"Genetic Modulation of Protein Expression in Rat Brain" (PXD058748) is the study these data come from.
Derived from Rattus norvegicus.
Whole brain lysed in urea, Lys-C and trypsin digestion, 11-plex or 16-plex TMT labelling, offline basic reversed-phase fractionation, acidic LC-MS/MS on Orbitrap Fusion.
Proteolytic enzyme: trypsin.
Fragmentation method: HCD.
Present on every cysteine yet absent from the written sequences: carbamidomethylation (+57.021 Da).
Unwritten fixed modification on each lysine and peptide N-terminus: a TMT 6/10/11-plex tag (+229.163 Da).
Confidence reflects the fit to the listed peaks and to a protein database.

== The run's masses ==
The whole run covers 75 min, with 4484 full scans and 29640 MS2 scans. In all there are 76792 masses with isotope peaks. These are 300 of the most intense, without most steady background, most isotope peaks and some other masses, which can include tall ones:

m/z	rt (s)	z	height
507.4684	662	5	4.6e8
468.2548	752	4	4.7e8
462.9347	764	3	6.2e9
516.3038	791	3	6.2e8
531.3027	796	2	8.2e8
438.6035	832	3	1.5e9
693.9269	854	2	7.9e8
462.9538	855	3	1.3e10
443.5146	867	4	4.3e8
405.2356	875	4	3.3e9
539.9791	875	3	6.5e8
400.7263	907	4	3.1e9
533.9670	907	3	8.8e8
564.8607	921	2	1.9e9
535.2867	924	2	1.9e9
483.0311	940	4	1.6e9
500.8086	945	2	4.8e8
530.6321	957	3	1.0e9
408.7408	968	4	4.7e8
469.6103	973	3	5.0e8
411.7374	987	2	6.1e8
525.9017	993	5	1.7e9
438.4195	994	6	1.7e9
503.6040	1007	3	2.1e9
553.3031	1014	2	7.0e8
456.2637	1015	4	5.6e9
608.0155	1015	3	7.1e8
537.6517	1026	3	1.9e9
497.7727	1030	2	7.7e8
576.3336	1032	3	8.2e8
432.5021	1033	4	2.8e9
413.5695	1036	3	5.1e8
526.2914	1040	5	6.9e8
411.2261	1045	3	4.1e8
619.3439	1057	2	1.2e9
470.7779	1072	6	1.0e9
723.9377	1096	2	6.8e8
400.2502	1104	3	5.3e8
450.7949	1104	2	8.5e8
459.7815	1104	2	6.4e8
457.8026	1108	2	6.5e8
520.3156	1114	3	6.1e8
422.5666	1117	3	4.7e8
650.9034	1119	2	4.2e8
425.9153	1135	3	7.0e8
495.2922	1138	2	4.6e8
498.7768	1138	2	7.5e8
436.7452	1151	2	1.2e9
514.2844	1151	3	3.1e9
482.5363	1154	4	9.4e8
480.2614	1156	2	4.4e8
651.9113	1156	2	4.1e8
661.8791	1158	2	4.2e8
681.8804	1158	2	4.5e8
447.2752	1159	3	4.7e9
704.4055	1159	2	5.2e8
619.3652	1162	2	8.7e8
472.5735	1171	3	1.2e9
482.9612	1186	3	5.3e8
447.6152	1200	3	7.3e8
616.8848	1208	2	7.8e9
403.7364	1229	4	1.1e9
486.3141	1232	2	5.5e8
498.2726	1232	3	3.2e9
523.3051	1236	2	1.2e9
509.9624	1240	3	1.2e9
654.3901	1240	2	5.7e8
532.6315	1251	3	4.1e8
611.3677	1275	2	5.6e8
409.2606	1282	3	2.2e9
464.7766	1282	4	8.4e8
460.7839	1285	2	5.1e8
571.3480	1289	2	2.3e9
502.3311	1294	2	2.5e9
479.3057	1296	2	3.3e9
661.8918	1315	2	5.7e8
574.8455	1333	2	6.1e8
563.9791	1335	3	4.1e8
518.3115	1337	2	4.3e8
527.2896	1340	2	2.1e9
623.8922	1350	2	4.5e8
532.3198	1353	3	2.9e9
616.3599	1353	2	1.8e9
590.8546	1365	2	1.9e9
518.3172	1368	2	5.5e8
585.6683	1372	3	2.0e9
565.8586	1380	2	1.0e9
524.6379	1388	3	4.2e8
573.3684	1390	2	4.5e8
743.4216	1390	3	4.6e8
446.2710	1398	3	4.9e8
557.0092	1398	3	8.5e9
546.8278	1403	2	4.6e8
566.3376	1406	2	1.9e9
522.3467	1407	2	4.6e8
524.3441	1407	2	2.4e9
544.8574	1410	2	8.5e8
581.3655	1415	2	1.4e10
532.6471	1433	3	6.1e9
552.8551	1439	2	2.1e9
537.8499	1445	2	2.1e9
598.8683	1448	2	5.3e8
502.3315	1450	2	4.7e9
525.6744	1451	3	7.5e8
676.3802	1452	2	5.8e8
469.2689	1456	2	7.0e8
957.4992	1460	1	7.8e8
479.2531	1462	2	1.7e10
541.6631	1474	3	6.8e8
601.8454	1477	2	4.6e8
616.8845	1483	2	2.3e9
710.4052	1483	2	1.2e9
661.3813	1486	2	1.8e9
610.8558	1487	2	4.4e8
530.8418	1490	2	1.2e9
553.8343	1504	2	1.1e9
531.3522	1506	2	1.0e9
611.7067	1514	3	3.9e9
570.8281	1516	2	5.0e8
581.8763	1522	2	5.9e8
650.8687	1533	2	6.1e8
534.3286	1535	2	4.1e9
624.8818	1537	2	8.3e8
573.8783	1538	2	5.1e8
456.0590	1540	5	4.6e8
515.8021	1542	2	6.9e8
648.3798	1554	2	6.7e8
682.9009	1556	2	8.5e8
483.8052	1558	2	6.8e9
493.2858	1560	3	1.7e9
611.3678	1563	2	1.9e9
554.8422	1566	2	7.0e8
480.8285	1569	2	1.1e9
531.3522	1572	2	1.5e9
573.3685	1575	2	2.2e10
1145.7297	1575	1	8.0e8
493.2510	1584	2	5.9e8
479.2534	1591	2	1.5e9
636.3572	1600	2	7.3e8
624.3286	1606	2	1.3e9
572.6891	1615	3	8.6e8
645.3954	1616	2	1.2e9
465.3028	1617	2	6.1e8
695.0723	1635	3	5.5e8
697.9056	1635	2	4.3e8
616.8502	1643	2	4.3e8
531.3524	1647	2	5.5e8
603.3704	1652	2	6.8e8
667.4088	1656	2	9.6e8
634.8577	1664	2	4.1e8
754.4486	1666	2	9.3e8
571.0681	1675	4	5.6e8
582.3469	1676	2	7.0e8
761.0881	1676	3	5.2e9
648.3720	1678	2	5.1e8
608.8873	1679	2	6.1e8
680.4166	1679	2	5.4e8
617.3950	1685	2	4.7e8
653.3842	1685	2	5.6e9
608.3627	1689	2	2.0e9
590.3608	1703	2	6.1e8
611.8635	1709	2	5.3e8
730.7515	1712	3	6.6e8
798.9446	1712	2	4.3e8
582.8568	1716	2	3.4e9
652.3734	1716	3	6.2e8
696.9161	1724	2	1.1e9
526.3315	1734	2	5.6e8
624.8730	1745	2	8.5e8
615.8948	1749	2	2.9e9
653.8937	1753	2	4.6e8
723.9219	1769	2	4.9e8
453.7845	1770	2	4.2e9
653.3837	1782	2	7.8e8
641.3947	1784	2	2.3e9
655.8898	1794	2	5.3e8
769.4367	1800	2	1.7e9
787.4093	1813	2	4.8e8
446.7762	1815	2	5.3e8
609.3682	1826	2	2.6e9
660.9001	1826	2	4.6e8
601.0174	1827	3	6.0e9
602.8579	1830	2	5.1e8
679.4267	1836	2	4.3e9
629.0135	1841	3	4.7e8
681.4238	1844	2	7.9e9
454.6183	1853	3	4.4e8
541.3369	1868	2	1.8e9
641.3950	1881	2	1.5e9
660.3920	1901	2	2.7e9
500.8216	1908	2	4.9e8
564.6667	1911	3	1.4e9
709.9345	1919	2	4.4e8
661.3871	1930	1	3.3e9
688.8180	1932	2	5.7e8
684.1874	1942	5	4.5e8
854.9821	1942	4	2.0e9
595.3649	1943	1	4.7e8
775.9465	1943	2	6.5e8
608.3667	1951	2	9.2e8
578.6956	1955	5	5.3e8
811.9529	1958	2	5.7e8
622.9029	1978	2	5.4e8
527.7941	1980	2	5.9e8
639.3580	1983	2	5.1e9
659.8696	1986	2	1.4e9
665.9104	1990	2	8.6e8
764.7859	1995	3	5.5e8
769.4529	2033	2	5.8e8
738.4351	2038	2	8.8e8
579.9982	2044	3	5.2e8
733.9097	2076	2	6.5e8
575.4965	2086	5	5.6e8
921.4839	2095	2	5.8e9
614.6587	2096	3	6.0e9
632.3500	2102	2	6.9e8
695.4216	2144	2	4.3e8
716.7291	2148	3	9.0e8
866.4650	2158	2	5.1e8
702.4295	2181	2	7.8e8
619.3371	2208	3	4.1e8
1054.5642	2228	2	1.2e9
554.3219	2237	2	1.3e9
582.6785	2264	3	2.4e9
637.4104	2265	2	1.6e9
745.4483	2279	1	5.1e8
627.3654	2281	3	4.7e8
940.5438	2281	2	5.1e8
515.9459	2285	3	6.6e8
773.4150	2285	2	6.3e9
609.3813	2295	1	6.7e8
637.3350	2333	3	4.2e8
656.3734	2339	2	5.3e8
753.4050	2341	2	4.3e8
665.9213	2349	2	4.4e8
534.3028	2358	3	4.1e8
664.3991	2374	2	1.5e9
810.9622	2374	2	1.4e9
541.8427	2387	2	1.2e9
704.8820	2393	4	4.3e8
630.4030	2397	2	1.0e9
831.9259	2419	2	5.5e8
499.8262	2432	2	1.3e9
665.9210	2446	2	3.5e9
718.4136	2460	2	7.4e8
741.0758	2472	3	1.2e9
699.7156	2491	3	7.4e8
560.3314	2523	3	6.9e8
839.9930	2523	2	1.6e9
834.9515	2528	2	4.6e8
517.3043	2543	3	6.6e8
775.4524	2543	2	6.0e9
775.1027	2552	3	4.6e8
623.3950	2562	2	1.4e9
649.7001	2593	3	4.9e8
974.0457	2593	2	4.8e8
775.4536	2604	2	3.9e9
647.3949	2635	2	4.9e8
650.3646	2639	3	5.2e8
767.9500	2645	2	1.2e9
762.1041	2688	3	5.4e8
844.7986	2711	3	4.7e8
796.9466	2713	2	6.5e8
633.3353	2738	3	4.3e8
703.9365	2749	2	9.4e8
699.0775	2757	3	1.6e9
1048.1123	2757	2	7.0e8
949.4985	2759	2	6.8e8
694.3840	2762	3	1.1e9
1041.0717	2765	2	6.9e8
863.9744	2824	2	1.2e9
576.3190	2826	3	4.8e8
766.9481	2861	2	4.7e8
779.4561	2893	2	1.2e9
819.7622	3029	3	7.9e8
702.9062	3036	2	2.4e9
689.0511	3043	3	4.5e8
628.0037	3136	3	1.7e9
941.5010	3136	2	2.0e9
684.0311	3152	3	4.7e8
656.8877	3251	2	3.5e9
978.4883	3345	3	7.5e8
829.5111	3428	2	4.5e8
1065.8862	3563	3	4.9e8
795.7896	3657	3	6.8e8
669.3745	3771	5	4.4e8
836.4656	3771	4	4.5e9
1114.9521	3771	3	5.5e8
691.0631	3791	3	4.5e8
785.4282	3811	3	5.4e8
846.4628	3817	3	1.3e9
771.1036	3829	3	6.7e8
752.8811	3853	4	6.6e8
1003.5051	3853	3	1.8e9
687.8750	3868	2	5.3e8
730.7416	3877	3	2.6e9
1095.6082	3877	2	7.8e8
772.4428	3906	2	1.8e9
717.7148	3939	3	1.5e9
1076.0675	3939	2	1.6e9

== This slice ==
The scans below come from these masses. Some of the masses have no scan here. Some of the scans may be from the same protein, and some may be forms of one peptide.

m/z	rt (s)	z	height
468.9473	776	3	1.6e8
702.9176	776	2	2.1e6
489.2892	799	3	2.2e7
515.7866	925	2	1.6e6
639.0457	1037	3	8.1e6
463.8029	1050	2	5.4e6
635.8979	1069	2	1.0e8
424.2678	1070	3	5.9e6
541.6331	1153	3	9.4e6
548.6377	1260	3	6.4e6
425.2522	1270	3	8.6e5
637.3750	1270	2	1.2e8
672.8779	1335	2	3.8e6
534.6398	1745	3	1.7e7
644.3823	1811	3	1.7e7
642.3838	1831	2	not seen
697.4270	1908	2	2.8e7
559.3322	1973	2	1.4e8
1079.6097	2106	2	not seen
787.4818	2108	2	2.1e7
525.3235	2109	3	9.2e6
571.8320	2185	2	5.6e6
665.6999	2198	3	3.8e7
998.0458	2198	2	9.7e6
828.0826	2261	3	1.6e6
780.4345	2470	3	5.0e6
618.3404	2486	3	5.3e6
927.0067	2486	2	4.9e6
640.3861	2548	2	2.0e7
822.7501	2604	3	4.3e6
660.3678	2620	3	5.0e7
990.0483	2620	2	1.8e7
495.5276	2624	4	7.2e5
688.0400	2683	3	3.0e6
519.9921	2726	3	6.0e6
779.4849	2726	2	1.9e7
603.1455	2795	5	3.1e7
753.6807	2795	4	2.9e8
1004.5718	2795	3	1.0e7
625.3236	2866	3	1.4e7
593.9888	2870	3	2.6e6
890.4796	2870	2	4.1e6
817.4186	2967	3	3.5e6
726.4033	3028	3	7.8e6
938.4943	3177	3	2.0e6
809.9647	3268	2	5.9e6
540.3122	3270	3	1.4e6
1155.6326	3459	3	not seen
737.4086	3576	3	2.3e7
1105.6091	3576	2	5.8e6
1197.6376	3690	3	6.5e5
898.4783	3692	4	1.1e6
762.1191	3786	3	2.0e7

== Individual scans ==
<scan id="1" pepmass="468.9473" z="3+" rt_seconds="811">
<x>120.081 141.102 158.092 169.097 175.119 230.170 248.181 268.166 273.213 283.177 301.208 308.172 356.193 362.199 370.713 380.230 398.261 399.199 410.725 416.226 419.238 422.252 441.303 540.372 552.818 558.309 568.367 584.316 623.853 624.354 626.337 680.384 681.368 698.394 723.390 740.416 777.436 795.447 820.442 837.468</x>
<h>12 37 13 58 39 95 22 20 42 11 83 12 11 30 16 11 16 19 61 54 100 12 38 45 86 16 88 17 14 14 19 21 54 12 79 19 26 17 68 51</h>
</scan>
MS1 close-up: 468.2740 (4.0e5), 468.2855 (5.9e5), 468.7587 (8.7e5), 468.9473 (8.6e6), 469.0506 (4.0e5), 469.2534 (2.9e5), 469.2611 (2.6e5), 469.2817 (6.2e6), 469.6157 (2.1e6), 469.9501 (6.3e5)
Top hit: APAVPPARPGSR - 99%
Annotation: 141.10 = PA-28 internal; 158.09 = y1-17; 169.10 = PA internal; 175.12 = y1; 230.17 = intact tag; 268.17 = PAV internal; 273.21 = a1; 301.21 = b1; 362.20 = y7-17^2; 370.71 = y7^2; 398.26 = b2; 399.20 = y4-17; 410.73 = y8-17^2; 416.23 = y4; 419.24 = y8^2; 422.25 = PPAR internal; 441.30 = a3; 540.37 = a4; 552.82 = y11^2; 568.37 = b4; 626.34 = y6-17; 723.39 = y7-17; 740.42 = y7; 820.44 = y8-17; 837.47 = y8

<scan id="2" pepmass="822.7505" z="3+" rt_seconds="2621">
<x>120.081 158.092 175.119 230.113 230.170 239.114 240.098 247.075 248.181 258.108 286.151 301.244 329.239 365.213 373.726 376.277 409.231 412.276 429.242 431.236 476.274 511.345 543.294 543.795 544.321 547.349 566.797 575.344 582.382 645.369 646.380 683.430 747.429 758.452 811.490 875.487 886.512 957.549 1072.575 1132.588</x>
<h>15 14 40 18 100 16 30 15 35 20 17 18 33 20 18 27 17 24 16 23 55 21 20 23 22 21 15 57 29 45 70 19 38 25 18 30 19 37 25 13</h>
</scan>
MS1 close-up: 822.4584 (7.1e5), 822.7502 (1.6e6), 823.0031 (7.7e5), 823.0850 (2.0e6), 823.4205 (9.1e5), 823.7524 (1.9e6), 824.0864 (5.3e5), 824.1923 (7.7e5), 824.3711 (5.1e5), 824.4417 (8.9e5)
Top hit: VM[Oxidation]VATQQEMMDAQLTLQQR - 99%
Annotation: 158.09 = y1-17; 175.12 = y1; 230.11 = TQ internal; 230.17 = intact tag; 240.10 = QE-18 internal; 247.08 = MD internal; 258.11 = QE internal; 286.15 = y2-17; 301.24 = a1; 329.24 = b1; 412.28 = b2-64; 431.24 = y3; 476.27 = b2; 511.35 = b3-64; 544.32 = y4; 547.35 = a3; 575.34 = b3; 582.38 = b4-64; 645.37 = y5; 646.38 = b4; 683.43 = b5-64; 747.43 = b5; 758.45 = y6; 811.49 = b6-64; 875.49 = b6; 886.51 = y7; 957.55 = y8; 1072.58 = y9; 1132.59 = b8

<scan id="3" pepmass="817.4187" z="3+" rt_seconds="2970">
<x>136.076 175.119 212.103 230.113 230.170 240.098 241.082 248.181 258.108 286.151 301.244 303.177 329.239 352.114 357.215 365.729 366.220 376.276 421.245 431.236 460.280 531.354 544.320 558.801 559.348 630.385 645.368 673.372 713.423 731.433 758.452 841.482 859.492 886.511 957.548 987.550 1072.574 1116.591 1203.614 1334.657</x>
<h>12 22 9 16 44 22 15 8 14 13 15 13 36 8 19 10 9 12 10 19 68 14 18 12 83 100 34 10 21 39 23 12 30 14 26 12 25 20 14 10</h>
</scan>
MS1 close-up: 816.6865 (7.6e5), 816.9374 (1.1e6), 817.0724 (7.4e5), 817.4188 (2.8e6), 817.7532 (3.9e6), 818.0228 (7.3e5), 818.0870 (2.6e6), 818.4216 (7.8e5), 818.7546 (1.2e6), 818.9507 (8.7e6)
Compared with scan 2, the neutral mass is about 16.00 Da lighter. Shared peaks include that scan's y1, y3, y4, y5, y6, y7, y8 and y9. Shifted by that mass: that scan's b2 to 460.28, b3 to 559.35, b4 to 630.39, b5 to 731.43, b6 to 859.49.
Top hit: VMVATQQEMMDAQLTLQQR - 99%
Annotation: 175.12 = y1; 212.10 = TQ-18 internal; 230.11 = TQ internal; 230.17 = intact tag; 240.10 = QE-18 internal; 258.11 = QE internal; 286.15 = y2-17; 301.24 = a1; 303.18 = y2; 329.24 = b1; 431.24 = y3; 460.28 = b2; 531.35 = a3; 544.32 = y4; 559.35 = b3; 630.39 = b4; 645.37 = y5; 713.42 = b5-18; 731.43 = b5; 758.45 = y6; 841.48 = b6-18; 859.49 = b6; 886.51 = y7; 957.55 = y8; 987.55 = b7; 1072.57 = y9; 1116.59 = b8; 1203.61 = y10; 1334.66 = y11

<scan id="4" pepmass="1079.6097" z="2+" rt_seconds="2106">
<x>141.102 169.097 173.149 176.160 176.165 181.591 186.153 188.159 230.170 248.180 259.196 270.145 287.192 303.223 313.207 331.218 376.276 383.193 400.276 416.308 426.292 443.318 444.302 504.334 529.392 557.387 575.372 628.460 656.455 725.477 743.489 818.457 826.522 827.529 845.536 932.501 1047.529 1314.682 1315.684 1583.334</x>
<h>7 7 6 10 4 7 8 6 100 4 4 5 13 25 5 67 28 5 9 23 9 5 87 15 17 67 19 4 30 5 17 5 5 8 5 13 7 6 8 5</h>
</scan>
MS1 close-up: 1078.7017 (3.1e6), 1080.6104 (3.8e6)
Top hit: TLLVSTPAVDNNEAQK - 99%
Annotation: 141.10 = PA-28 internal; 169.10 = PA internal; 230.17 = intact tag; 270.15 = TPA internal; 303.22 = a1; 331.22 = b1; 376.28 = y1; 383.19 = PAVD internal; 416.31 = a2; 426.29 = b2-18; 444.30 = b2; 504.33 = y2; 529.39 = a3; 557.39 = b3; 575.37 = y3; 628.46 = a4; 656.46 = b4; 725.48 = b5-18; 743.49 = b5; 818.46 = y5; 826.52 = b6-18; 932.50 = y6; 1047.53 = y7; 1314.68 = y10; 1315.68 = y10+i

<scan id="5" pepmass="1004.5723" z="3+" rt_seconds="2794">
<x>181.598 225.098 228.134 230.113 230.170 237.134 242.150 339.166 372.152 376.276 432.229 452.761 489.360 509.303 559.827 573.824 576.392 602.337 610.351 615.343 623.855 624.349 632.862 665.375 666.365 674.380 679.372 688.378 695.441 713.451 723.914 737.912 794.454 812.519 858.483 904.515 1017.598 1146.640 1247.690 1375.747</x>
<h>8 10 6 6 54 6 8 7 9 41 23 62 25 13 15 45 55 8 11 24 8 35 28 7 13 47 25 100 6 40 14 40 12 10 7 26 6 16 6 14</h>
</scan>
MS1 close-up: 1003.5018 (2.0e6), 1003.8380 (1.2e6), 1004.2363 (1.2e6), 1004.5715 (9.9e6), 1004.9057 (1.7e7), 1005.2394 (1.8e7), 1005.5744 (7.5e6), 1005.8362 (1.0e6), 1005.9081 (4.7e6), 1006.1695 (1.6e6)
Top hit: SDKDLETQVIQLNEQVHSLK - 99%
Annotation: 225.10 = HS internal; 228.13 = QV internal; 230.11 = TQ internal; 230.17 = intact tag; 237.13 = VH internal; 242.15 = IQ internal; 372.15 = NEQ internal; 376.28 = y1; 432.23 = b2; 452.76 = b4^2; 489.36 = y2; 509.30 = b5^2; 573.82 = b6^2; 576.39 = y3; 615.34 = b7-18^2; 624.35 = b7^2; 679.37 = b8-18^2; 688.38 = b8^2; 695.44 = y4-18; 713.45 = y4; 737.91 = b9^2; 794.45 = b10^2; 812.52 = y5; 858.48 = b11^2; 904.52 = b4; 1017.60 = b5; 1146.64 = b6; 1247.69 = b7; 1375.75 = b8

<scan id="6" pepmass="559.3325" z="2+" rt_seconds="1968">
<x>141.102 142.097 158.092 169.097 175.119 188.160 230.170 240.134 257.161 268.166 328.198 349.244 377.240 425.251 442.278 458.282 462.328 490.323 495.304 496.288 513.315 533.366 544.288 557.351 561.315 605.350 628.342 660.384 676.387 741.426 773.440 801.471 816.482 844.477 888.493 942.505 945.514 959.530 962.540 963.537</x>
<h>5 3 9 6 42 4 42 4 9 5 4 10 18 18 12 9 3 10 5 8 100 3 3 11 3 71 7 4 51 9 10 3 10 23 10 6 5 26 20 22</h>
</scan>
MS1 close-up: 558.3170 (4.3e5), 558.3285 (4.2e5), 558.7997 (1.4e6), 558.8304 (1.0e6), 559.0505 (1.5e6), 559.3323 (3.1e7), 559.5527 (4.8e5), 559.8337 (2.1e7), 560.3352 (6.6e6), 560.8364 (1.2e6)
Top hit: VEVPFAAR - 90%
Annotation: 158.09 = y1-17; 175.12 = y1; 230.17 = intact tag; 458.28 = b2; 544.29 = y5-17; 557.35 = b3; 561.32 = y5; 660.38 = y6; 801.47 = b5

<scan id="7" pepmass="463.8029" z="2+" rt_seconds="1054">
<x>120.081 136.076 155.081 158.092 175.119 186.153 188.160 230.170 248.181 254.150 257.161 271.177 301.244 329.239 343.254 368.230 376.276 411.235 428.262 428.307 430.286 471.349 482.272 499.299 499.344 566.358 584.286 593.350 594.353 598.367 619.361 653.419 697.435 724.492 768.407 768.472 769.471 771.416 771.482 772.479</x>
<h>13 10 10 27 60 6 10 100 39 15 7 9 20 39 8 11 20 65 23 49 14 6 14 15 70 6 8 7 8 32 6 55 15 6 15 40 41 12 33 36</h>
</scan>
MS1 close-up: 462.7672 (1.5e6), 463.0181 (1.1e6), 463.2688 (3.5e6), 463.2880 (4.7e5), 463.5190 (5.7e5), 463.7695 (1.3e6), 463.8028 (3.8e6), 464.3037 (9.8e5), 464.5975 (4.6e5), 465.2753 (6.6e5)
Top hit: VVAPGVR - 98%
Annotation: 155.08 = PG internal; 158.09 = y1-17; 175.12 = y1; 230.17 = intact tag; 254.15 = PGV internal; 257.16 = y2-17; 301.24 = a1; 329.24 = b1; 411.24 = y4-17; 428.26 = y4; 428.31 = b2; 471.35 = a3; 482.27 = y5-17; 499.30 = y5; 499.34 = b3; 598.37 = y6; 653.42 = b5

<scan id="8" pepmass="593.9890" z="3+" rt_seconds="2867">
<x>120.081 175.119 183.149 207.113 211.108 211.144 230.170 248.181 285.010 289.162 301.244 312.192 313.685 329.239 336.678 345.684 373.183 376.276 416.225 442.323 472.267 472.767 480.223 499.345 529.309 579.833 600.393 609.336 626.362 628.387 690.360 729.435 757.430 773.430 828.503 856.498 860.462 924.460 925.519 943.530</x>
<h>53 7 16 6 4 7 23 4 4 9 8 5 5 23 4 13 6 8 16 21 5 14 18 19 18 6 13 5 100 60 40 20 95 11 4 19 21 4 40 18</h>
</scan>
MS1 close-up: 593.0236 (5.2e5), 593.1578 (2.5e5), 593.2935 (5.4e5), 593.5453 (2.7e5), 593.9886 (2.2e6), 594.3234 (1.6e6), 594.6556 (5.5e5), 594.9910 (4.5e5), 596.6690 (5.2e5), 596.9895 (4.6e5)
Top hit: VLGEEVSFPLTM[Oxidation]GR - 99%
Annotation: 120.08 = imm(F); 175.12 = y1; 183.15 = PL-28 internal; 211.14 = PL internal; 230.17 = intact tag; 301.24 = a1; 312.19 = PLT internal; 313.69 = y6-64^2; 329.24 = b1; 336.68 = y6-18^2; 345.68 = y6^2; 416.23 = y4-64; 442.32 = b2; 480.22 = y4; 499.35 = b3; 529.31 = y5-64; 600.39 = a4; 626.36 = y6-64; 628.39 = b4; 690.36 = y6; 729.44 = a5; 757.43 = b5; 773.43 = y7-64; 828.50 = a6; 856.50 = b6; 860.46 = y8-64; 924.46 = y8; 925.52 = b7-18; 943.53 = b7

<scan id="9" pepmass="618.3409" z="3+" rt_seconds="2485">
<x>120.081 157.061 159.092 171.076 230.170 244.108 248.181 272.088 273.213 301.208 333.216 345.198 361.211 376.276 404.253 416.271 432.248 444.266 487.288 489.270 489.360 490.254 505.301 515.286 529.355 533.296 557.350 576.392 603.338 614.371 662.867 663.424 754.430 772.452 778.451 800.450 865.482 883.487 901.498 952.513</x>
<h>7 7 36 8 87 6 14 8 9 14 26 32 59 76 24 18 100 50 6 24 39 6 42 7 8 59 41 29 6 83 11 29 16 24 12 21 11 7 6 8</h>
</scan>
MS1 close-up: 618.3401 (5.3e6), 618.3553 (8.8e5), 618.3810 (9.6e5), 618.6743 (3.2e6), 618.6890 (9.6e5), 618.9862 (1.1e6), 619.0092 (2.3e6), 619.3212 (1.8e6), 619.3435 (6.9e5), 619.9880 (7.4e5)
Top hit: DVIGWTSSDSSLK - 99%
Annotation: 159.09 = imm(W); 230.17 = intact tag; 244.11 = GW internal; 345.20 = b1; 376.28 = y1; 416.27 = a2; 444.27 = b2; 489.36 = y2; 529.36 = a3; 557.35 = b3; 576.39 = y3; 614.37 = b4; 663.42 = y4; 772.45 = a5; 778.45 = y5; 800.45 = b5; 865.48 = y6; 883.49 = b6-18; 901.50 = b6; 952.51 = y7

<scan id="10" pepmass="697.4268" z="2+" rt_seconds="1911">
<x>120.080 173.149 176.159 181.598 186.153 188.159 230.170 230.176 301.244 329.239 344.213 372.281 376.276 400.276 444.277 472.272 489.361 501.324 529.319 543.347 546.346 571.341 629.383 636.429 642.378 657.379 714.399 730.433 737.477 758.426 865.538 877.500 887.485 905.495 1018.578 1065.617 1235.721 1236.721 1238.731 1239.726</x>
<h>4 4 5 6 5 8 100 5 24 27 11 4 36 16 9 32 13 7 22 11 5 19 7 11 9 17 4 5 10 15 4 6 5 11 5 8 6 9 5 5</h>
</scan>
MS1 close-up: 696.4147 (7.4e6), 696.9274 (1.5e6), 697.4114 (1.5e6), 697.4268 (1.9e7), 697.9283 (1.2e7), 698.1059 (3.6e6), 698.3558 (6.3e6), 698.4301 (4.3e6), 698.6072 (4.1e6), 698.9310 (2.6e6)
Top hit: VAEQTFIK - 99%
Annotation: 120.08 = imm(F); 230.17 = intact tag; 301.24 = a1; 329.24 = b1; 372.28 = a2; 376.28 = y1; 400.28 = b2; 489.36 = y2; 501.32 = a3; 529.32 = b3; 629.38 = a4; 636.43 = y3; 657.38 = b4; 730.43 = a5; 737.48 = y4; 758.43 = b5; 865.54 = y5; 877.50 = a6; 887.49 = b6-18; 905.50 = b6; 1018.58 = b7; 1065.62 = y7

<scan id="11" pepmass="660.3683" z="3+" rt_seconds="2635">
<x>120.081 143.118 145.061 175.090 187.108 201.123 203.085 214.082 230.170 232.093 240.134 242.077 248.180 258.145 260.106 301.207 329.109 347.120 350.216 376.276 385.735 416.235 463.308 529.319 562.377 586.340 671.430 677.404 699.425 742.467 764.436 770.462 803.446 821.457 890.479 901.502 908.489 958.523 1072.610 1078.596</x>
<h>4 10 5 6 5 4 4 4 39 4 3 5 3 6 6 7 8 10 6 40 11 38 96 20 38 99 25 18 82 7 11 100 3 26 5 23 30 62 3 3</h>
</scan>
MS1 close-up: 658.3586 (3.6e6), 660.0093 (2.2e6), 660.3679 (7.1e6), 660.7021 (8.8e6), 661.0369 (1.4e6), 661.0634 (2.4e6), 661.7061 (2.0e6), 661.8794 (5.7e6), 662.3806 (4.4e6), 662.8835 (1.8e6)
Top hit: ADIGIAMGISGSDVSK - 99%
Annotation: 145.06 = SG internal; 175.09 = AM-28 internal; 187.11 = VS internal; 201.12 = IS internal; 203.09 = AM internal; 214.08 = SGS-18 internal; 230.17 = intact tag; 232.09 = SGS internal; 240.13 = GIS-18 internal; 258.15 = GIS internal; 260.11 = AMG internal; 301.21 = b1; 347.12 = SGSD internal; 376.28 = y1; 416.24 = b2; 463.31 = y2; 529.32 = b3; 562.38 = y3; 586.34 = b4; 671.43 = a5; 677.40 = y4; 699.43 = b5; 742.47 = a6; 764.44 = y5; 770.46 = b6; 803.45 = y6-18; 821.46 = y6; 890.48 = y7-18; 901.50 = b7; 908.49 = y7; 958.52 = b8; 1078.60 = y9

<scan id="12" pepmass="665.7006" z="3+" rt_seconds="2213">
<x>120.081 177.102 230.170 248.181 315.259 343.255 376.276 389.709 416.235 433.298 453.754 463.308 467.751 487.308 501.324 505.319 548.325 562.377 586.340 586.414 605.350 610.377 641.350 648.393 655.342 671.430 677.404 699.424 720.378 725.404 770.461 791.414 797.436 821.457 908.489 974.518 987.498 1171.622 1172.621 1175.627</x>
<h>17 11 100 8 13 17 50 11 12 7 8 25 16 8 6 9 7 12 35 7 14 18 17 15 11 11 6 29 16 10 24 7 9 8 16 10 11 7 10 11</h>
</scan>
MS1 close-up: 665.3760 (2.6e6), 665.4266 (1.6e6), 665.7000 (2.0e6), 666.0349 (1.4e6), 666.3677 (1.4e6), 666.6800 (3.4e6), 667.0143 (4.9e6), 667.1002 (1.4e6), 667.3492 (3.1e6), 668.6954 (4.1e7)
Compared with scan 11, the neutral mass is about 16.00 Da heavier. Recurring here: scan 11's b5, b6, y1, y2, y3, y4, y6 and y7. Moved by the same mass: that scan's b8 to 974.52.
Top hit: ADIGIAM[Oxidation]GISGSDVSK - 99%
Annotation: 230.17 = intact tag; 376.28 = y1; 416.24 = b2; 463.31 = y2; 501.32 = a3; 562.38 = y3; 586.34 = b4; 671.43 = a5; 677.40 = y4; 699.42 = b5; 770.46 = b6; 821.46 = y6; 908.49 = y7; 974.52 = b8

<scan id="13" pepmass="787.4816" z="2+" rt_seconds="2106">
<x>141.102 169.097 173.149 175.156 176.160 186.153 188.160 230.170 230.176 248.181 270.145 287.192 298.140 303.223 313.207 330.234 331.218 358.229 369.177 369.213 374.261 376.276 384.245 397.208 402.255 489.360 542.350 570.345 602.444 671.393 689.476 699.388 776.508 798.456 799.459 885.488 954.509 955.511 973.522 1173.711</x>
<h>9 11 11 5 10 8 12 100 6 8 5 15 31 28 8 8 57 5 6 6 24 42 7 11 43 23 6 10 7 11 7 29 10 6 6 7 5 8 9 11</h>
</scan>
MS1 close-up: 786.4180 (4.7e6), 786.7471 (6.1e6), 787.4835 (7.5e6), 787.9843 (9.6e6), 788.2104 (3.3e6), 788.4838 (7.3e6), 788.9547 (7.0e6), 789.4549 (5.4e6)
Top hit: TAPAEVSSIIK - 99%
Annotation: 141.10 = AP-28 internal; 169.10 = AP internal; 230.17 = intact tag; 298.14 = PAE internal; 303.22 = a1; 331.22 = b1; 369.18 = APAE internal; 374.26 = a2; 376.28 = y1; 384.25 = b2-18; 397.21 = PAEV internal; 402.26 = b2; 489.36 = y2; 542.35 = a4; 570.35 = b4; 602.44 = y3; 671.39 = a5; 689.48 = y4; 699.39 = b5; 776.51 = y5; 798.46 = b6; 885.49 = b7; 954.51 = b8-18

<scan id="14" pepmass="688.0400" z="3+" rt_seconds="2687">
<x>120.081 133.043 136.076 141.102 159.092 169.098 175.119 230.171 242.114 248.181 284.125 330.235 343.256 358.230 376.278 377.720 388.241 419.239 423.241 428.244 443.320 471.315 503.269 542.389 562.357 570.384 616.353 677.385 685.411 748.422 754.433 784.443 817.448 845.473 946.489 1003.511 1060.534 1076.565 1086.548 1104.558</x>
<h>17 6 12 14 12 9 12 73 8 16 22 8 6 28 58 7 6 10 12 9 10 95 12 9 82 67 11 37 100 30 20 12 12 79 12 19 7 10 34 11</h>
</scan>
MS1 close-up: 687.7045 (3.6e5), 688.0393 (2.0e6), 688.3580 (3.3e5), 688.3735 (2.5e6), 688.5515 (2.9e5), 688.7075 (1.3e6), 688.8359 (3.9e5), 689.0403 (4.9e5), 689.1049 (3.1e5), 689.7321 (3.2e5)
Top hit: GALVDCTGTLPADWK - 99%
Annotation: 133.04 = imm(C(cam)); 141.10 = PA-28 internal; 159.09 = imm(W); 169.10 = PA internal; 230.17 = intact tag; 284.13 = PAD internal; 330.24 = a2; 358.23 = b2; 376.28 = y1; 423.24 = y5^2; 443.32 = a3; 471.32 = b3; 542.39 = a4; 562.36 = y2; 570.38 = b4; 677.39 = y3; 685.41 = b5; 748.42 = y4; 845.47 = y5; 946.49 = b7; 1003.51 = b8; 1076.57 = a9; 1086.55 = b9-18; 1104.56 = b9

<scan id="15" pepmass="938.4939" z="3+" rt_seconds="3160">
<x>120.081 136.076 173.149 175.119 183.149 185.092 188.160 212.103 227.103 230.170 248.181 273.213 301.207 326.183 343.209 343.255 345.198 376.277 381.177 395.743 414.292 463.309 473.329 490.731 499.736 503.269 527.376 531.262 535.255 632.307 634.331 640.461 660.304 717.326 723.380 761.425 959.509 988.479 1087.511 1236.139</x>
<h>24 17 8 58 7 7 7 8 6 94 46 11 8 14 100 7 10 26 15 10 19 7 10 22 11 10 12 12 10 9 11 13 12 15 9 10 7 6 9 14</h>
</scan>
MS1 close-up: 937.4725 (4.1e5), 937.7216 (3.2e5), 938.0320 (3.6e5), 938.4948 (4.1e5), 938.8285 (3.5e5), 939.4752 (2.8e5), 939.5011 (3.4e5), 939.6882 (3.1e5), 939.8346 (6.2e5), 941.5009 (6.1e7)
Top hit: DGEEGPTTALTFLYLPRPPADPAR - 90%
Annotation: 120.08 = imm(F); 136.08 = imm(Y); 175.12 = y1; 230.17 = intact tag; 326.18 = y3-17; 343.21 = y3; 345.20 = b1; 381.18 = PPAD internal; 503.27 = a3; 531.26 = b3; 632.31 = a4; 634.33 = PRPPAD internal; 660.30 = b4; 717.33 = b5; 723.38 = y7; 959.51 = y9-17; 1087.51 = b9; 1236.14 = b21^2

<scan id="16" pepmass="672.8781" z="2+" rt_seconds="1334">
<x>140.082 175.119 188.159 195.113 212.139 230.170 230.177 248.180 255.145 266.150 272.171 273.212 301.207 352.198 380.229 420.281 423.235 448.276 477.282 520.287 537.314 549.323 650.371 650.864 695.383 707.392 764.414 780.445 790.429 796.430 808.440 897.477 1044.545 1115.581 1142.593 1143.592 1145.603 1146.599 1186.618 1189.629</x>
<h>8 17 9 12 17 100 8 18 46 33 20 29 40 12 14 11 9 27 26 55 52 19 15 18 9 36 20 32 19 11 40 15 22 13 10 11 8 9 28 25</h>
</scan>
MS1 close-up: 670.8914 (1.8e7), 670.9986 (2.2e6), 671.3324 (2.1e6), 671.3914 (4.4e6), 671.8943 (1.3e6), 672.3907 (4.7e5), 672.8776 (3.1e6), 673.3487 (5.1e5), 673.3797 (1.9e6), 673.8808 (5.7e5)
Top hit: AFTTGTPPAPR - 99%
Annotation: 175.12 = y1; 195.11 = PP internal; 230.17 = intact tag; 255.15 = y2-17; 266.15 = PPA internal; 272.17 = y2; 273.21 = a1; 301.21 = b1; 420.28 = a2; 423.24 = y4-17; 448.28 = b2; 520.29 = y5-17; 537.31 = y5; 549.32 = b3; 650.37 = b4; 695.38 = y7; 707.39 = b5; 780.45 = a6; 790.43 = b6-18; 796.43 = y8; 808.44 = b6; 897.48 = y9; 1044.55 = y10

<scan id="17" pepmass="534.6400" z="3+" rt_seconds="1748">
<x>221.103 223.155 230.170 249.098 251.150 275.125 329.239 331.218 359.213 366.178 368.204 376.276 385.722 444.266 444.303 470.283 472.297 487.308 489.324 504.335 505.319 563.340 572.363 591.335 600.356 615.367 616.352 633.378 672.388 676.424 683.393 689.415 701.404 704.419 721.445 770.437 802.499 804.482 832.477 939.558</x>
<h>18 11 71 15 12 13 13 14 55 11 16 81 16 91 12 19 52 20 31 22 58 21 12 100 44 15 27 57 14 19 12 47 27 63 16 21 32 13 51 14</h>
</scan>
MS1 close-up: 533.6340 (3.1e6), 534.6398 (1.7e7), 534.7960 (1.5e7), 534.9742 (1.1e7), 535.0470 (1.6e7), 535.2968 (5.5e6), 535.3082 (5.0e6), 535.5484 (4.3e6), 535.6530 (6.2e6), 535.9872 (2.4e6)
Top hit: VDFLQHQEK - 99%
Annotation: 230.17 = intact tag; 329.24 = b1; 376.28 = y1; 385.72 = y4^2; 444.27 = b2; 487.31 = y2-18; 505.32 = y2; 563.34 = a3; 591.34 = b3; 615.37 = y3-18; 616.35 = y3-17; 633.38 = y3; 676.42 = a4; 704.42 = b4; 770.44 = y4; 804.48 = a5; 832.48 = b5

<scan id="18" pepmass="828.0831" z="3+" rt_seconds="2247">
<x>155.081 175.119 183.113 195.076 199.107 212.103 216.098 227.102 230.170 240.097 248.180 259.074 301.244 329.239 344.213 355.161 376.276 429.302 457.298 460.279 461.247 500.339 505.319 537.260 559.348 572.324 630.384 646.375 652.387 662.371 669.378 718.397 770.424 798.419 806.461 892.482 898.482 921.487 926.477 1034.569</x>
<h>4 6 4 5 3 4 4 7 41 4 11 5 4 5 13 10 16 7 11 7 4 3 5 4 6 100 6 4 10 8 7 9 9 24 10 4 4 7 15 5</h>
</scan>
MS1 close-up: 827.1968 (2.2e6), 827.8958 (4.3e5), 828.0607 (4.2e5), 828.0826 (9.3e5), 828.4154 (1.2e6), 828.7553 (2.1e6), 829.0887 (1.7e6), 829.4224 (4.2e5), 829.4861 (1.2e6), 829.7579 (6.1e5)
Relative to scan 3, the neutral mass is about 31.99 Da heavier. The peaks in common include that scan's b1, b2, b3, b4 and y1.
Top hit: VMVATQQEM[Oxidation]M[Oxidation]DAQLTLQQR - 90%
Annotation: 175.12 = y1; 230.17 = intact tag; 301.24 = a1; 329.24 = b1; 460.28 = b2; 559.35 = b3; 630.38 = b4

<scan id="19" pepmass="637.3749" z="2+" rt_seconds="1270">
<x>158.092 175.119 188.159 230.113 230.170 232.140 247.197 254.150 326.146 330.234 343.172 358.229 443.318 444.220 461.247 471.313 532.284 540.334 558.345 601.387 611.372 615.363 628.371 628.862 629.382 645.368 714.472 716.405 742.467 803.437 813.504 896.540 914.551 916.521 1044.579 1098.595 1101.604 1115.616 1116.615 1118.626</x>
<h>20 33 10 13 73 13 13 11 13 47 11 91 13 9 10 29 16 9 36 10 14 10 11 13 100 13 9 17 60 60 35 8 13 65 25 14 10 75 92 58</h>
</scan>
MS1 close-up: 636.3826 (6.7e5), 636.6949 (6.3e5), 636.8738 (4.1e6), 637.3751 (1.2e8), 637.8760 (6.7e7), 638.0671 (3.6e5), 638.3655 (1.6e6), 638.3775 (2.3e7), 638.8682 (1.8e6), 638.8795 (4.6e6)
Top hit: QISAIATQGR - 99%
Annotation: 158.09 = y1-17; 175.12 = y1; 230.11 = TQ internal; 230.17 = intact tag; 232.14 = y2; 330.23 = a1; 343.17 = y3-17; 358.23 = b1; 443.32 = a2; 444.22 = y4-17; 461.25 = y4; 471.31 = b2; 532.28 = y5; 540.33 = b3-18; 558.35 = b3; 601.39 = a4; 611.37 = b4-18; 628.37 = p-18^2; 628.86 = p-17^2; 629.38 = b4; 645.37 = y6; 714.47 = a5; 716.41 = y7; 742.47 = b5; 803.44 = y8; 813.50 = b6; 896.54 = b7-18; 914.55 = b7; 916.52 = y9

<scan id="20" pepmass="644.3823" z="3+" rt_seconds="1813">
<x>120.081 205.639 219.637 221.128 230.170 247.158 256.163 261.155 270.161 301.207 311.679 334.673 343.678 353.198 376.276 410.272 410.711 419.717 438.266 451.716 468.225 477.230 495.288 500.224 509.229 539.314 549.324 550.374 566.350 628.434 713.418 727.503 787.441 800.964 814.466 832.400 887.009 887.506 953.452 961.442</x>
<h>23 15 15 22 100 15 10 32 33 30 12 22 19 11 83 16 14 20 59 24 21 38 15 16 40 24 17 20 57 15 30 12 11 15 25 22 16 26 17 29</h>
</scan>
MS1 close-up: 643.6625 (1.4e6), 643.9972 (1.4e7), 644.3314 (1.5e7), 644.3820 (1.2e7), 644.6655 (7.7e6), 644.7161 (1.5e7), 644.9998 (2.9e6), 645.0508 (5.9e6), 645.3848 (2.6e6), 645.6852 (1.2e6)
Top hit: TSGNQDEILVIRK - 90%
Annotation: 230.17 = intact tag; 376.28 = y1; 550.37 = y7^2; 628.43 = y3-17; 727.50 = y4-17; 800.96 = y12^2; 832.40 = b6; 961.44 = b7

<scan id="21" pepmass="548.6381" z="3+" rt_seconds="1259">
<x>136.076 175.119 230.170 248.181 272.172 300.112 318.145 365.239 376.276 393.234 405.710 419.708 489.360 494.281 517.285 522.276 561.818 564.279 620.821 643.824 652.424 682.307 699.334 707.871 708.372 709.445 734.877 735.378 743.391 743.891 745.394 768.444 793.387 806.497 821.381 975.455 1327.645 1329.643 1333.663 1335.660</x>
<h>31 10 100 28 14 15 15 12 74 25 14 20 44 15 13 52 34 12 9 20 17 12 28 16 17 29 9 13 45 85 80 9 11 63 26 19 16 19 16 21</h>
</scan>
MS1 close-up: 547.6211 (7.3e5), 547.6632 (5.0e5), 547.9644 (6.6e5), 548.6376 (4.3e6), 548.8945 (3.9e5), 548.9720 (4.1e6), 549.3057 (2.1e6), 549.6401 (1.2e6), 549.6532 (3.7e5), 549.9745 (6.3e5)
Top hit: YECRPGYIK - 99%
Annotation: 136.08 = imm(Y); 230.17 = intact tag; 318.15 = PGY internal; 365.24 = a1; 376.28 = y1; 393.23 = b1; 419.71 = b4^2; 489.36 = y2; 494.28 = a2; 522.28 = b2; 561.82 = y7^2; 652.42 = y3; 682.31 = b3; 709.45 = y4; 806.50 = y5; 821.38 = b4-17; 975.46 = b6-17

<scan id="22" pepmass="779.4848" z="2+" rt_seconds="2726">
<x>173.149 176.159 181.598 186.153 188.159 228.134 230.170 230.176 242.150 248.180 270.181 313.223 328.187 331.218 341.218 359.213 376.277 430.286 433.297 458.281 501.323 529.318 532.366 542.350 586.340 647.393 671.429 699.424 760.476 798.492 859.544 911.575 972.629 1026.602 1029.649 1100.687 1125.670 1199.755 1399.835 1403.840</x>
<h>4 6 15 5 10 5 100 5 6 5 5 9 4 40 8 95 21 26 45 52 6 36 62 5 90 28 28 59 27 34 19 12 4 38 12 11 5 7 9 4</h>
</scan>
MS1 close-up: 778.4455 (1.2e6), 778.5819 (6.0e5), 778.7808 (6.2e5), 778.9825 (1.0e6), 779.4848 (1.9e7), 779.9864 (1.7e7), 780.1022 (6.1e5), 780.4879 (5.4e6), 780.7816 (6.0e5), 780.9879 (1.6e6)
Top hit: EVAGIVLDVGK - 99%
Annotation: 228.13 = VAG internal; 230.17 = intact tag; 242.15 = AGI internal; 270.18 = GIV internal; 328.19 = VLD internal; 331.22 = a1; 341.22 = VAGI internal; 359.21 = b1; 376.28 = y1; 430.29 = a2; 433.30 = y2; 458.28 = b2; 501.32 = a3; 529.32 = b3; 532.37 = y3; 586.34 = b4; 647.39 = y4; 671.43 = a5; 699.42 = b5; 760.48 = y5; 798.49 = b6; 859.54 = y6; 911.58 = b7; 972.63 = y7; 1026.60 = b8; 1029.65 = y8; 1100.69 = y9; 1125.67 = b9; 1199.76 = y10

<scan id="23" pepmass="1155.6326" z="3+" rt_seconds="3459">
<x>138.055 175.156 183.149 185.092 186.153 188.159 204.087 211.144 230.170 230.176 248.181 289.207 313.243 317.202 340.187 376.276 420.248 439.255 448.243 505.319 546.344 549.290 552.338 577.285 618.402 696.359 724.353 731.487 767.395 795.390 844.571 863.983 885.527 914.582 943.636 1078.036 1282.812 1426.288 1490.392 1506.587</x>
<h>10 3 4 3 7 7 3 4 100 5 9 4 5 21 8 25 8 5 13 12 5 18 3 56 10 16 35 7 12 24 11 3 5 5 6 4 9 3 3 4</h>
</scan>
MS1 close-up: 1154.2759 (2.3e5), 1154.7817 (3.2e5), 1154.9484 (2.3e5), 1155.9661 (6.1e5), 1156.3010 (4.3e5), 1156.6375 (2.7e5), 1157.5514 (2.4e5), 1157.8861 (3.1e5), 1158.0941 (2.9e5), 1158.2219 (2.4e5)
Top hit: SMEFAPSEGAGTQDSTKPLEVLLLEK - 99%
Annotation: 183.15 = PL-28 internal; 185.09 = PS internal; 211.14 = PL internal; 230.17 = intact tag; 289.21 = a1; 317.20 = b1; 340.19 = PLE internal; 376.28 = y1; 420.25 = a2; 439.26 = PLEV internal; 448.24 = b2; 505.32 = y2; 546.34 = STK internal; 549.29 = a3; 552.34 = PLEVL internal; 577.29 = b3; 618.40 = y3; 696.36 = a4; 724.35 = b4; 731.49 = y4; 767.40 = a5; 795.39 = b5; 844.57 = y5; 914.58 = y12^2; 943.64 = y6; 1282.81 = y9

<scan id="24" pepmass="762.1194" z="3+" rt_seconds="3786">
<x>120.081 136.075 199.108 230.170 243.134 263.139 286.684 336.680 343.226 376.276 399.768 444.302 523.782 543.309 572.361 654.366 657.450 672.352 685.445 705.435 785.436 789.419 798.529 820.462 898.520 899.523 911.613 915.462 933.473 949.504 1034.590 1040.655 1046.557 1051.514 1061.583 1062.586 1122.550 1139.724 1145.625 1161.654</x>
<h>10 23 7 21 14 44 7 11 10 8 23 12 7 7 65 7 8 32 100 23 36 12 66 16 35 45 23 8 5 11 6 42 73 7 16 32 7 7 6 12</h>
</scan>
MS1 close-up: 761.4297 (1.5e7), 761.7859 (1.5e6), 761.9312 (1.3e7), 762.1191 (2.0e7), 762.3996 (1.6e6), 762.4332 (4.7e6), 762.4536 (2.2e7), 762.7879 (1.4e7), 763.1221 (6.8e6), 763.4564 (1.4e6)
Top hit: TLQIILEVVPEDSKEL - 99%
Annotation: 230.17 = intact tag; 243.13 = y2-18; 444.30 = b2; 523.78 = y7^2; 572.36 = b3; 657.45 = a4; 685.45 = b4; 705.44 = y4; 798.53 = b5; 820.46 = y5; 911.61 = b6; 915.46 = PEDSKE internal; 949.50 = y6; 1040.66 = b7; 1046.56 = y7; 1139.72 = b8; 1145.63 = y8

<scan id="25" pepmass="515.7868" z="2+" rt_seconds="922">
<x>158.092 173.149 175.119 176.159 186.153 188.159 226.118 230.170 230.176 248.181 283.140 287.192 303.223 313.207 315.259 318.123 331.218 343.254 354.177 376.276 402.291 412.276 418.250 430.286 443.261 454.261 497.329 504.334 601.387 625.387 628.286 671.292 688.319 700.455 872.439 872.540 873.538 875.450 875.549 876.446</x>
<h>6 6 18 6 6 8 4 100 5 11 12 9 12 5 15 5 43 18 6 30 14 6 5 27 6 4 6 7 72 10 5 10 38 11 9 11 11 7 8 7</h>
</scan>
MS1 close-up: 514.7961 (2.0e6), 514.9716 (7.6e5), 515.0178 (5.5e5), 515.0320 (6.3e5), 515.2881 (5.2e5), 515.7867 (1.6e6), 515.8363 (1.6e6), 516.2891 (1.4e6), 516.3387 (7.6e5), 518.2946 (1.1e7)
Top hit: LPGQACR - 98%
Annotation: 158.09 = y1-17; 175.12 = y1; 230.17 = intact tag; 283.14 = PGQ internal; 315.26 = a1; 318.12 = y2-17; 343.25 = b1; 354.18 = PGQA internal; 497.33 = b3; 625.39 = b4; 671.29 = y6-17; 688.32 = y6

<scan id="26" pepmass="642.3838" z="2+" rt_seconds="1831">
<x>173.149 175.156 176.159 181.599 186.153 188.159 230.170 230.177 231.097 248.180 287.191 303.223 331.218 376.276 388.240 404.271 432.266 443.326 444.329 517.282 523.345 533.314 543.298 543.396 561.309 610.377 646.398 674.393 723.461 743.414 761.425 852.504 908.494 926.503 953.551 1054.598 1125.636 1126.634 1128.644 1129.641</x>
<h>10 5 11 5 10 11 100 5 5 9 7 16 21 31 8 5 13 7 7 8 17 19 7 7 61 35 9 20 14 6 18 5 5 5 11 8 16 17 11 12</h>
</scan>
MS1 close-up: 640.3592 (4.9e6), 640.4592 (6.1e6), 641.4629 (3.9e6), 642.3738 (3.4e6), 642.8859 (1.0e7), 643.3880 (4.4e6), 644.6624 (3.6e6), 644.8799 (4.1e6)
Top hit: TTETVFK - 65%; alternatively TTETFVK - 10%
These differ by one swap of neighbours.
Annotation (first sequence): 230.17 = intact tag; 231.10 = TE internal; 303.22 = a1; 331.22 = b1; 376.28 = y1; 404.27 = a2; 432.27 = b2; 523.35 = y2; 533.31 = a3; 543.30 = b3-18; 561.31 = b3; 723.46 = y4; 743.41 = b5-18; 761.43 = b5; 852.50 = y5; 908.49 = b6; 953.55 = y6

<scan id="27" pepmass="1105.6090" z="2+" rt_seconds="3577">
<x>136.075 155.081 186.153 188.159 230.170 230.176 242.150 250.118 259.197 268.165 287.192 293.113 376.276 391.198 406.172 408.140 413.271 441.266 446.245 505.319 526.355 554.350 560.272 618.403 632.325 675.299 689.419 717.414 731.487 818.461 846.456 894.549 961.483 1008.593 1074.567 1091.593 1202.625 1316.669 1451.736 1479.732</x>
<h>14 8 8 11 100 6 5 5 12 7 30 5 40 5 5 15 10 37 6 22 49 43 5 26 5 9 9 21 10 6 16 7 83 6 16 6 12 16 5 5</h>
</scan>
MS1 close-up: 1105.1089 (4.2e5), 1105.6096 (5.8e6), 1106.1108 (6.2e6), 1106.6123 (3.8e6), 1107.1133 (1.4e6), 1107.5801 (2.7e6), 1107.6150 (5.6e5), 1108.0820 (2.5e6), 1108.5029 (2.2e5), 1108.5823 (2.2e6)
Top hit: GPGIYEDLQNYILEK - 99%
Annotation: 136.08 = imm(Y); 155.08 = PG internal; 230.17 = intact tag; 242.15 = LQ internal; 259.20 = a1; 268.17 = PGI internal; 287.19 = b1; 293.11 = YE internal; 376.28 = y1; 391.20 = NYI internal; 406.17 = QNY internal; 408.14 = YED internal; 413.27 = a3; 441.27 = b3; 505.32 = y2; 526.36 = a4; 554.35 = b4; 560.27 = PGIYE internal; 618.40 = y3; 675.30 = PGIYED internal; 689.42 = a5; 717.41 = b5; 731.49 = y4; 818.46 = a6; 846.46 = b6; 894.55 = y5; 961.48 = b7; 1008.59 = y6; 1074.57 = b8; 1202.63 = b9; 1316.67 = b10; 1451.74 = a11; 1479.73 = b11

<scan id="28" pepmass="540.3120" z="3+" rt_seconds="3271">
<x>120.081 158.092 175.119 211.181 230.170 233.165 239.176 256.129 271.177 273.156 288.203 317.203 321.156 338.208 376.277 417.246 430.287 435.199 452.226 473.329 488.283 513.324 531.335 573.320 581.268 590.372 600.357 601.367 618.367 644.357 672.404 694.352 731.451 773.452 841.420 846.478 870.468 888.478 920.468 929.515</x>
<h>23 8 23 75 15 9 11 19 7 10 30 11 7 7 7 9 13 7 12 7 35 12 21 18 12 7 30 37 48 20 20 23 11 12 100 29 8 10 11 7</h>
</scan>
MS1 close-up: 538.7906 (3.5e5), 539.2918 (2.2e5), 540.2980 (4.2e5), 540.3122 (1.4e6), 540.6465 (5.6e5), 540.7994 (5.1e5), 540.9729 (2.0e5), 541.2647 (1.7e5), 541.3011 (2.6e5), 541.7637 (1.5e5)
Top hit: SLTSLDTALAELR - 99%
Annotation: 158.09 = y1-17; 175.12 = y1; 230.17 = intact tag; 271.18 = y2-17; 288.20 = y2; 317.20 = b1; 417.25 = y3; 430.29 = b2; 488.28 = y4; 513.32 = b3-18; 531.34 = b3; 590.37 = a4; 600.36 = b4-18; 601.37 = y5; 618.37 = b4; 672.40 = y6; 731.45 = b5; 773.45 = y7; 846.48 = b6; 870.47 = y8-18; 888.48 = y8; 929.52 = b7-18

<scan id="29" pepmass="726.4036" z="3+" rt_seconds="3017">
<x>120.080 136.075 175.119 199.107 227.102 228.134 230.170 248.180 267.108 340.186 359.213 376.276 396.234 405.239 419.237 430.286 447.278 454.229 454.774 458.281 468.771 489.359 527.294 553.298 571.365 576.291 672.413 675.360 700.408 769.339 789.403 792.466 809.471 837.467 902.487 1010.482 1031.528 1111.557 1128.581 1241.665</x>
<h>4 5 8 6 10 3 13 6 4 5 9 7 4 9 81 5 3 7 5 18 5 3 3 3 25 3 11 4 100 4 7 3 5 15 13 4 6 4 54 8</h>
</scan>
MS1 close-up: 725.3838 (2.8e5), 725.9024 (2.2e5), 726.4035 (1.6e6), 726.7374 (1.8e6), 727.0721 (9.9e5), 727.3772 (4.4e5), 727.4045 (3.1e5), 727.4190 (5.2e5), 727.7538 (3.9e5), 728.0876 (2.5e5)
Top hit: EVLEHVIPELNVQCLR - 99%
Annotation: 175.12 = y1; 199.11 = PE-28 internal; 227.10 = PE internal; 228.13 = LN internal; 230.17 = intact tag; 267.11 = EH internal; 340.19 = IPE internal; 359.21 = b1; 419.24 = b5^2; 430.29 = a2; 454.23 = PELN internal; 458.28 = b2; 468.77 = b6^2; 553.30 = PELNV internal; 571.37 = b3; 576.29 = y4; 672.41 = a4; 675.36 = y5; 700.41 = b4; 789.40 = y6; 809.47 = a5; 837.47 = b5; 902.49 = y7; 1031.53 = y8; 1111.56 = y9-17; 1128.58 = y9; 1241.67 = y10

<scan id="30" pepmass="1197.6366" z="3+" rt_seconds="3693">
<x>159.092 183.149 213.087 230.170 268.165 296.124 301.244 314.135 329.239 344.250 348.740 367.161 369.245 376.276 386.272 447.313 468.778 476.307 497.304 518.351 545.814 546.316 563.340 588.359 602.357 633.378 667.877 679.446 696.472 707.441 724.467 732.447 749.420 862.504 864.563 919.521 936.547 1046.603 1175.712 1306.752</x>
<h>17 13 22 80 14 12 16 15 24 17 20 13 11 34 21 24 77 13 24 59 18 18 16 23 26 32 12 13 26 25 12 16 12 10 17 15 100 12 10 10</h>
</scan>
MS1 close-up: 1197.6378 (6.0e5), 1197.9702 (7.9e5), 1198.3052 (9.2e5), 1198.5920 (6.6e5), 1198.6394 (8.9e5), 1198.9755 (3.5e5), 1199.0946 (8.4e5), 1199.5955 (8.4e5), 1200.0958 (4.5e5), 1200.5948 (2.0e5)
Top hit: RQPIPDPGLMPLPDTASDLDWSNLVDAAK - 90%
Annotation: 159.09 = imm(W); 213.09 = PD internal; 230.17 = intact tag; 268.17 = PGL internal; 296.12 = PDT-18 internal; 314.14 = PDT internal; 367.16 = PDPG internal; 376.28 = y1; 386.27 = b1; 447.31 = y2; 468.78 = b6^2; 497.30 = b2-17; 518.35 = y3; 545.81 = b8^2; 546.32 = b8^2+i; 602.36 = b9^2; 633.38 = y4; 667.88 = b10^2; 696.47 = a4; 707.44 = b4-17; 724.47 = b4; 732.45 = y5; 919.52 = b6-17; 936.55 = b6; 1046.60 = y8

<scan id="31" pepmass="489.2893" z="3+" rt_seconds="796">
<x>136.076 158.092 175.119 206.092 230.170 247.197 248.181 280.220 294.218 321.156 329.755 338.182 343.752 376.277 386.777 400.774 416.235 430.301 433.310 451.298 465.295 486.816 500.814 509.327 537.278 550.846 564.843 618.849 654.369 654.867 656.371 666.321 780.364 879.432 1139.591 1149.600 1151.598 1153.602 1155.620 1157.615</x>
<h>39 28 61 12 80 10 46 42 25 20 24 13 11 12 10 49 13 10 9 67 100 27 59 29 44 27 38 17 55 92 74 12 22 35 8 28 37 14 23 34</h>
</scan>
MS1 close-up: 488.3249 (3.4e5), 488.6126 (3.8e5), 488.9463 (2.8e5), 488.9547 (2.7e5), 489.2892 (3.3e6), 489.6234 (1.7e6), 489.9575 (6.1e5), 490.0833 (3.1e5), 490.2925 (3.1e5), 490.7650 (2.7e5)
Top hit: KVNEAQYR - 99%
Annotation: 136.08 = imm(Y); 158.09 = y1-17; 175.12 = y1; 230.17 = intact tag; 294.22 = b1^2; 321.16 = y2-17; 338.18 = y2; 343.75 = b2^2; 400.77 = b3^2; 465.30 = b4^2; 500.81 = b5^2; 537.28 = y4; 564.84 = b6^2; 666.32 = y5; 780.36 = y6; 879.43 = y7

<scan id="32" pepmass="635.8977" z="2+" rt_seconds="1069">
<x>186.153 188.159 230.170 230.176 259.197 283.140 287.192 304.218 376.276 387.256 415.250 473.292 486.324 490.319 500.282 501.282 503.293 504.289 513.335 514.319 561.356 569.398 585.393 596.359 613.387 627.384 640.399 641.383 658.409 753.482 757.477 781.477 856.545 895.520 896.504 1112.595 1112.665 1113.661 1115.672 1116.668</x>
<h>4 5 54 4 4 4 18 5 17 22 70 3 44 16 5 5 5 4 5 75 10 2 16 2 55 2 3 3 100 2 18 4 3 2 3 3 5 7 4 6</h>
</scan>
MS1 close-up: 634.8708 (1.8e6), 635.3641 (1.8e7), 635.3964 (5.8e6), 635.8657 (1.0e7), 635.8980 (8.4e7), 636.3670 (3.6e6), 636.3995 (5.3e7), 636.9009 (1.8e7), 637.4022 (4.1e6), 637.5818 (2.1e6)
Top hit: GQVVPANK - 99%
Annotation: 230.17 = intact tag; 259.20 = a1; 283.14 = PAN internal; 287.19 = b1; 376.28 = y1; 387.26 = a2; 415.25 = b2; 473.29 = y2-17; 486.32 = a3; 490.32 = y2; 514.32 = b3; 561.36 = y3; 585.39 = a4; 596.36 = b4-17; 613.39 = b4; 627.38 = p-17^2; 640.40 = y4-18; 641.38 = y4-17; 658.41 = y4; 753.48 = a6; 757.48 = y5; 781.48 = b6; 856.55 = y6; 895.52 = b7

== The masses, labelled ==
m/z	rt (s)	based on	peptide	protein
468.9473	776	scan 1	APAVPPARPGSR	Dnm1
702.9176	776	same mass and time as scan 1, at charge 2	APAVPPARPGSR	Dnm1
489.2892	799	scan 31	KVNEAQYR	Pde2a
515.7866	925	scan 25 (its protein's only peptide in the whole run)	LPGQACR	Ahi1 (rests on one peptide)
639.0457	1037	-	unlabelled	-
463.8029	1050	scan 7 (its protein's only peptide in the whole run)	VVAPGVR	Pcnx3 (rests on one peptide)
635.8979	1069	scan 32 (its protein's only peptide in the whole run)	GQVVPANK	Synpo (rests on one peptide)
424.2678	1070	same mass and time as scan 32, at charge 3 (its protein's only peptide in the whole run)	GQVVPANK	Synpo (rests on one peptide)
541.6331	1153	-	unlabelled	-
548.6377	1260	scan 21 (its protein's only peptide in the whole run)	YECRPGYIK	Cr1l (rests on one peptide)
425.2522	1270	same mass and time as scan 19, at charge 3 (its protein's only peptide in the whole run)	QISAIATQGR	Cntnap2 (rests on one peptide)
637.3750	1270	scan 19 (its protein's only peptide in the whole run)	QISAIATQGR	Cntnap2 (rests on one peptide)
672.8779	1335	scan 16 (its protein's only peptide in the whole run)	AFTTGTPPAPR	Lztr1 (rests on one peptide)
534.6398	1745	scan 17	VDFLQHQEK	Rbm26
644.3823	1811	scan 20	TSGNQDEILVIRK	Dnm1
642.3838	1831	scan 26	TTETVFK (uncertain)	-
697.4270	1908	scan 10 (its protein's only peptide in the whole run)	VAEQTFIK	Sgip1 (rests on one peptide)
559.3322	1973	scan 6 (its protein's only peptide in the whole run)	VEVPFAAR	Serpine2 (rests on one peptide)
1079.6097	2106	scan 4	TLLVSTPAVDNNEAQK	Rbm26
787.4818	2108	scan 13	TAPAEVSSIIK	Arfgap3
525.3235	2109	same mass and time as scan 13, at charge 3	TAPAEVSSIIK	Arfgap3
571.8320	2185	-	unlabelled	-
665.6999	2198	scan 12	ADIGIAM[Oxidation]GISGSDVSK	Atp1a2
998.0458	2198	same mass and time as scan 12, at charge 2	ADIGIAM[Oxidation]GISGSDVSK	Atp1a2
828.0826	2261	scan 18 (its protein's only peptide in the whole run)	VMVATQQEM[Oxidation]M[Oxidation]DAQLTLQQR	Ndufb7 (rests on one peptide)
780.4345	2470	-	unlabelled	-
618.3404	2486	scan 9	DVIGWTSSDSSLK	Sipa1l1
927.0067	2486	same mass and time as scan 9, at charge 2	DVIGWTSSDSSLK	Sipa1l1
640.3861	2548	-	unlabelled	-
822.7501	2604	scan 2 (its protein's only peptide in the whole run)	VM[Oxidation]VATQQEMMDAQLTLQQR	Ndufb7 (rests on one peptide)
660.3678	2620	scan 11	ADIGIAMGISGSDVSK	Atp1a2
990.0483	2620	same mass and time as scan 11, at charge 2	ADIGIAMGISGSDVSK	Atp1a2
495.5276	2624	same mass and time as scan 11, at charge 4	ADIGIAMGISGSDVSK	Atp1a2
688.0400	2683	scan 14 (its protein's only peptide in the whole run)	GALVDCTGTLPADWK	Megf10 (rests on one peptide)
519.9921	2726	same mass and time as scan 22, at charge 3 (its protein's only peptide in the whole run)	EVAGIVLDVGK	Cryzl1 (rests on one peptide)
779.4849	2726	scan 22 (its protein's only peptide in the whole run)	EVAGIVLDVGK	Cryzl1 (rests on one peptide)
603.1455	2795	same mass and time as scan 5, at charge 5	SDKDLETQVIQLNEQVHSLK	Mapre2
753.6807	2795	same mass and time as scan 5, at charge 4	SDKDLETQVIQLNEQVHSLK	Mapre2
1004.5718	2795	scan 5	SDKDLETQVIQLNEQVHSLK	Mapre2
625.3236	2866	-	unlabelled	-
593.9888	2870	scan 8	VLGEEVSFPLTM[Oxidation]GR	Pde2a
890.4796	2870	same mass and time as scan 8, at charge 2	VLGEEVSFPLTM[Oxidation]GR	Pde2a
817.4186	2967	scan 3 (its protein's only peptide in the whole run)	VMVATQQEMMDAQLTLQQR	Ndufb7 (rests on one peptide)
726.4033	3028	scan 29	EVLEHVIPELNVQCLR	Sipa1l1
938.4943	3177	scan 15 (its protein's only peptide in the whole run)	DGEEGPTTALTFLYLPRPPADPAR	Slc12a9 (rests on one peptide)
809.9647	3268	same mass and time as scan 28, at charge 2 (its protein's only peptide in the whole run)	SLTSLDTALAELR	Sh3bp1 (rests on one peptide)
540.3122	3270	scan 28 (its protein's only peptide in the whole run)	SLTSLDTALAELR	Sh3bp1 (rests on one peptide)
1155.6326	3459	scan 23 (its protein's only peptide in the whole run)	SMEFAPSEGAGTQDSTKPLEVLLLEK	Cux1 (rests on one peptide)
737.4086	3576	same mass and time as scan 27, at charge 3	GPGIYEDLQNYILEK	Tmx4
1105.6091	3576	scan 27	GPGIYEDLQNYILEK	Tmx4
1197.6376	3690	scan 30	RQPIPDPGLMPLPDTASDLDWSNLVDAAK	Sipa1l1
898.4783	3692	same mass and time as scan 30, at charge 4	RQPIPDPGLMPLPDTASDLDWSNLVDAAK	Sipa1l1
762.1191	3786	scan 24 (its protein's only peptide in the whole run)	TLQIILEVVPEDSKEL	Slc7a11 (rests on one peptide)

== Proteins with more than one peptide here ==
- Scans 1 and 20: 2 peptides of Dynamin-1 (Dnm1, P21575). These scans cover residues 511-523 and 785-796 of its 864 residues.
- Scans 4 and 17: 2 peptides of RNA binding motif protein 26 (Rbm26, D3ZRC3). These scans cover residues 95-103 and 720-735 of its 1017 residues.
- Scans 8 and 31: 2 peptides of cGMP-dependent 3',5'-cyclic phosphodiesterase (Pde2a, Q01062). These scans cover residues 270-283 and 544-551 of its 928 residues.
- Scans 9, 29 and 30: 3 peptides of Signal-induced proliferation-associated 1-like protein 1 (Sipa1l1, O35412). These scans cover residues 572-587, 942-954 and 1677-1705 of its 1822 residues.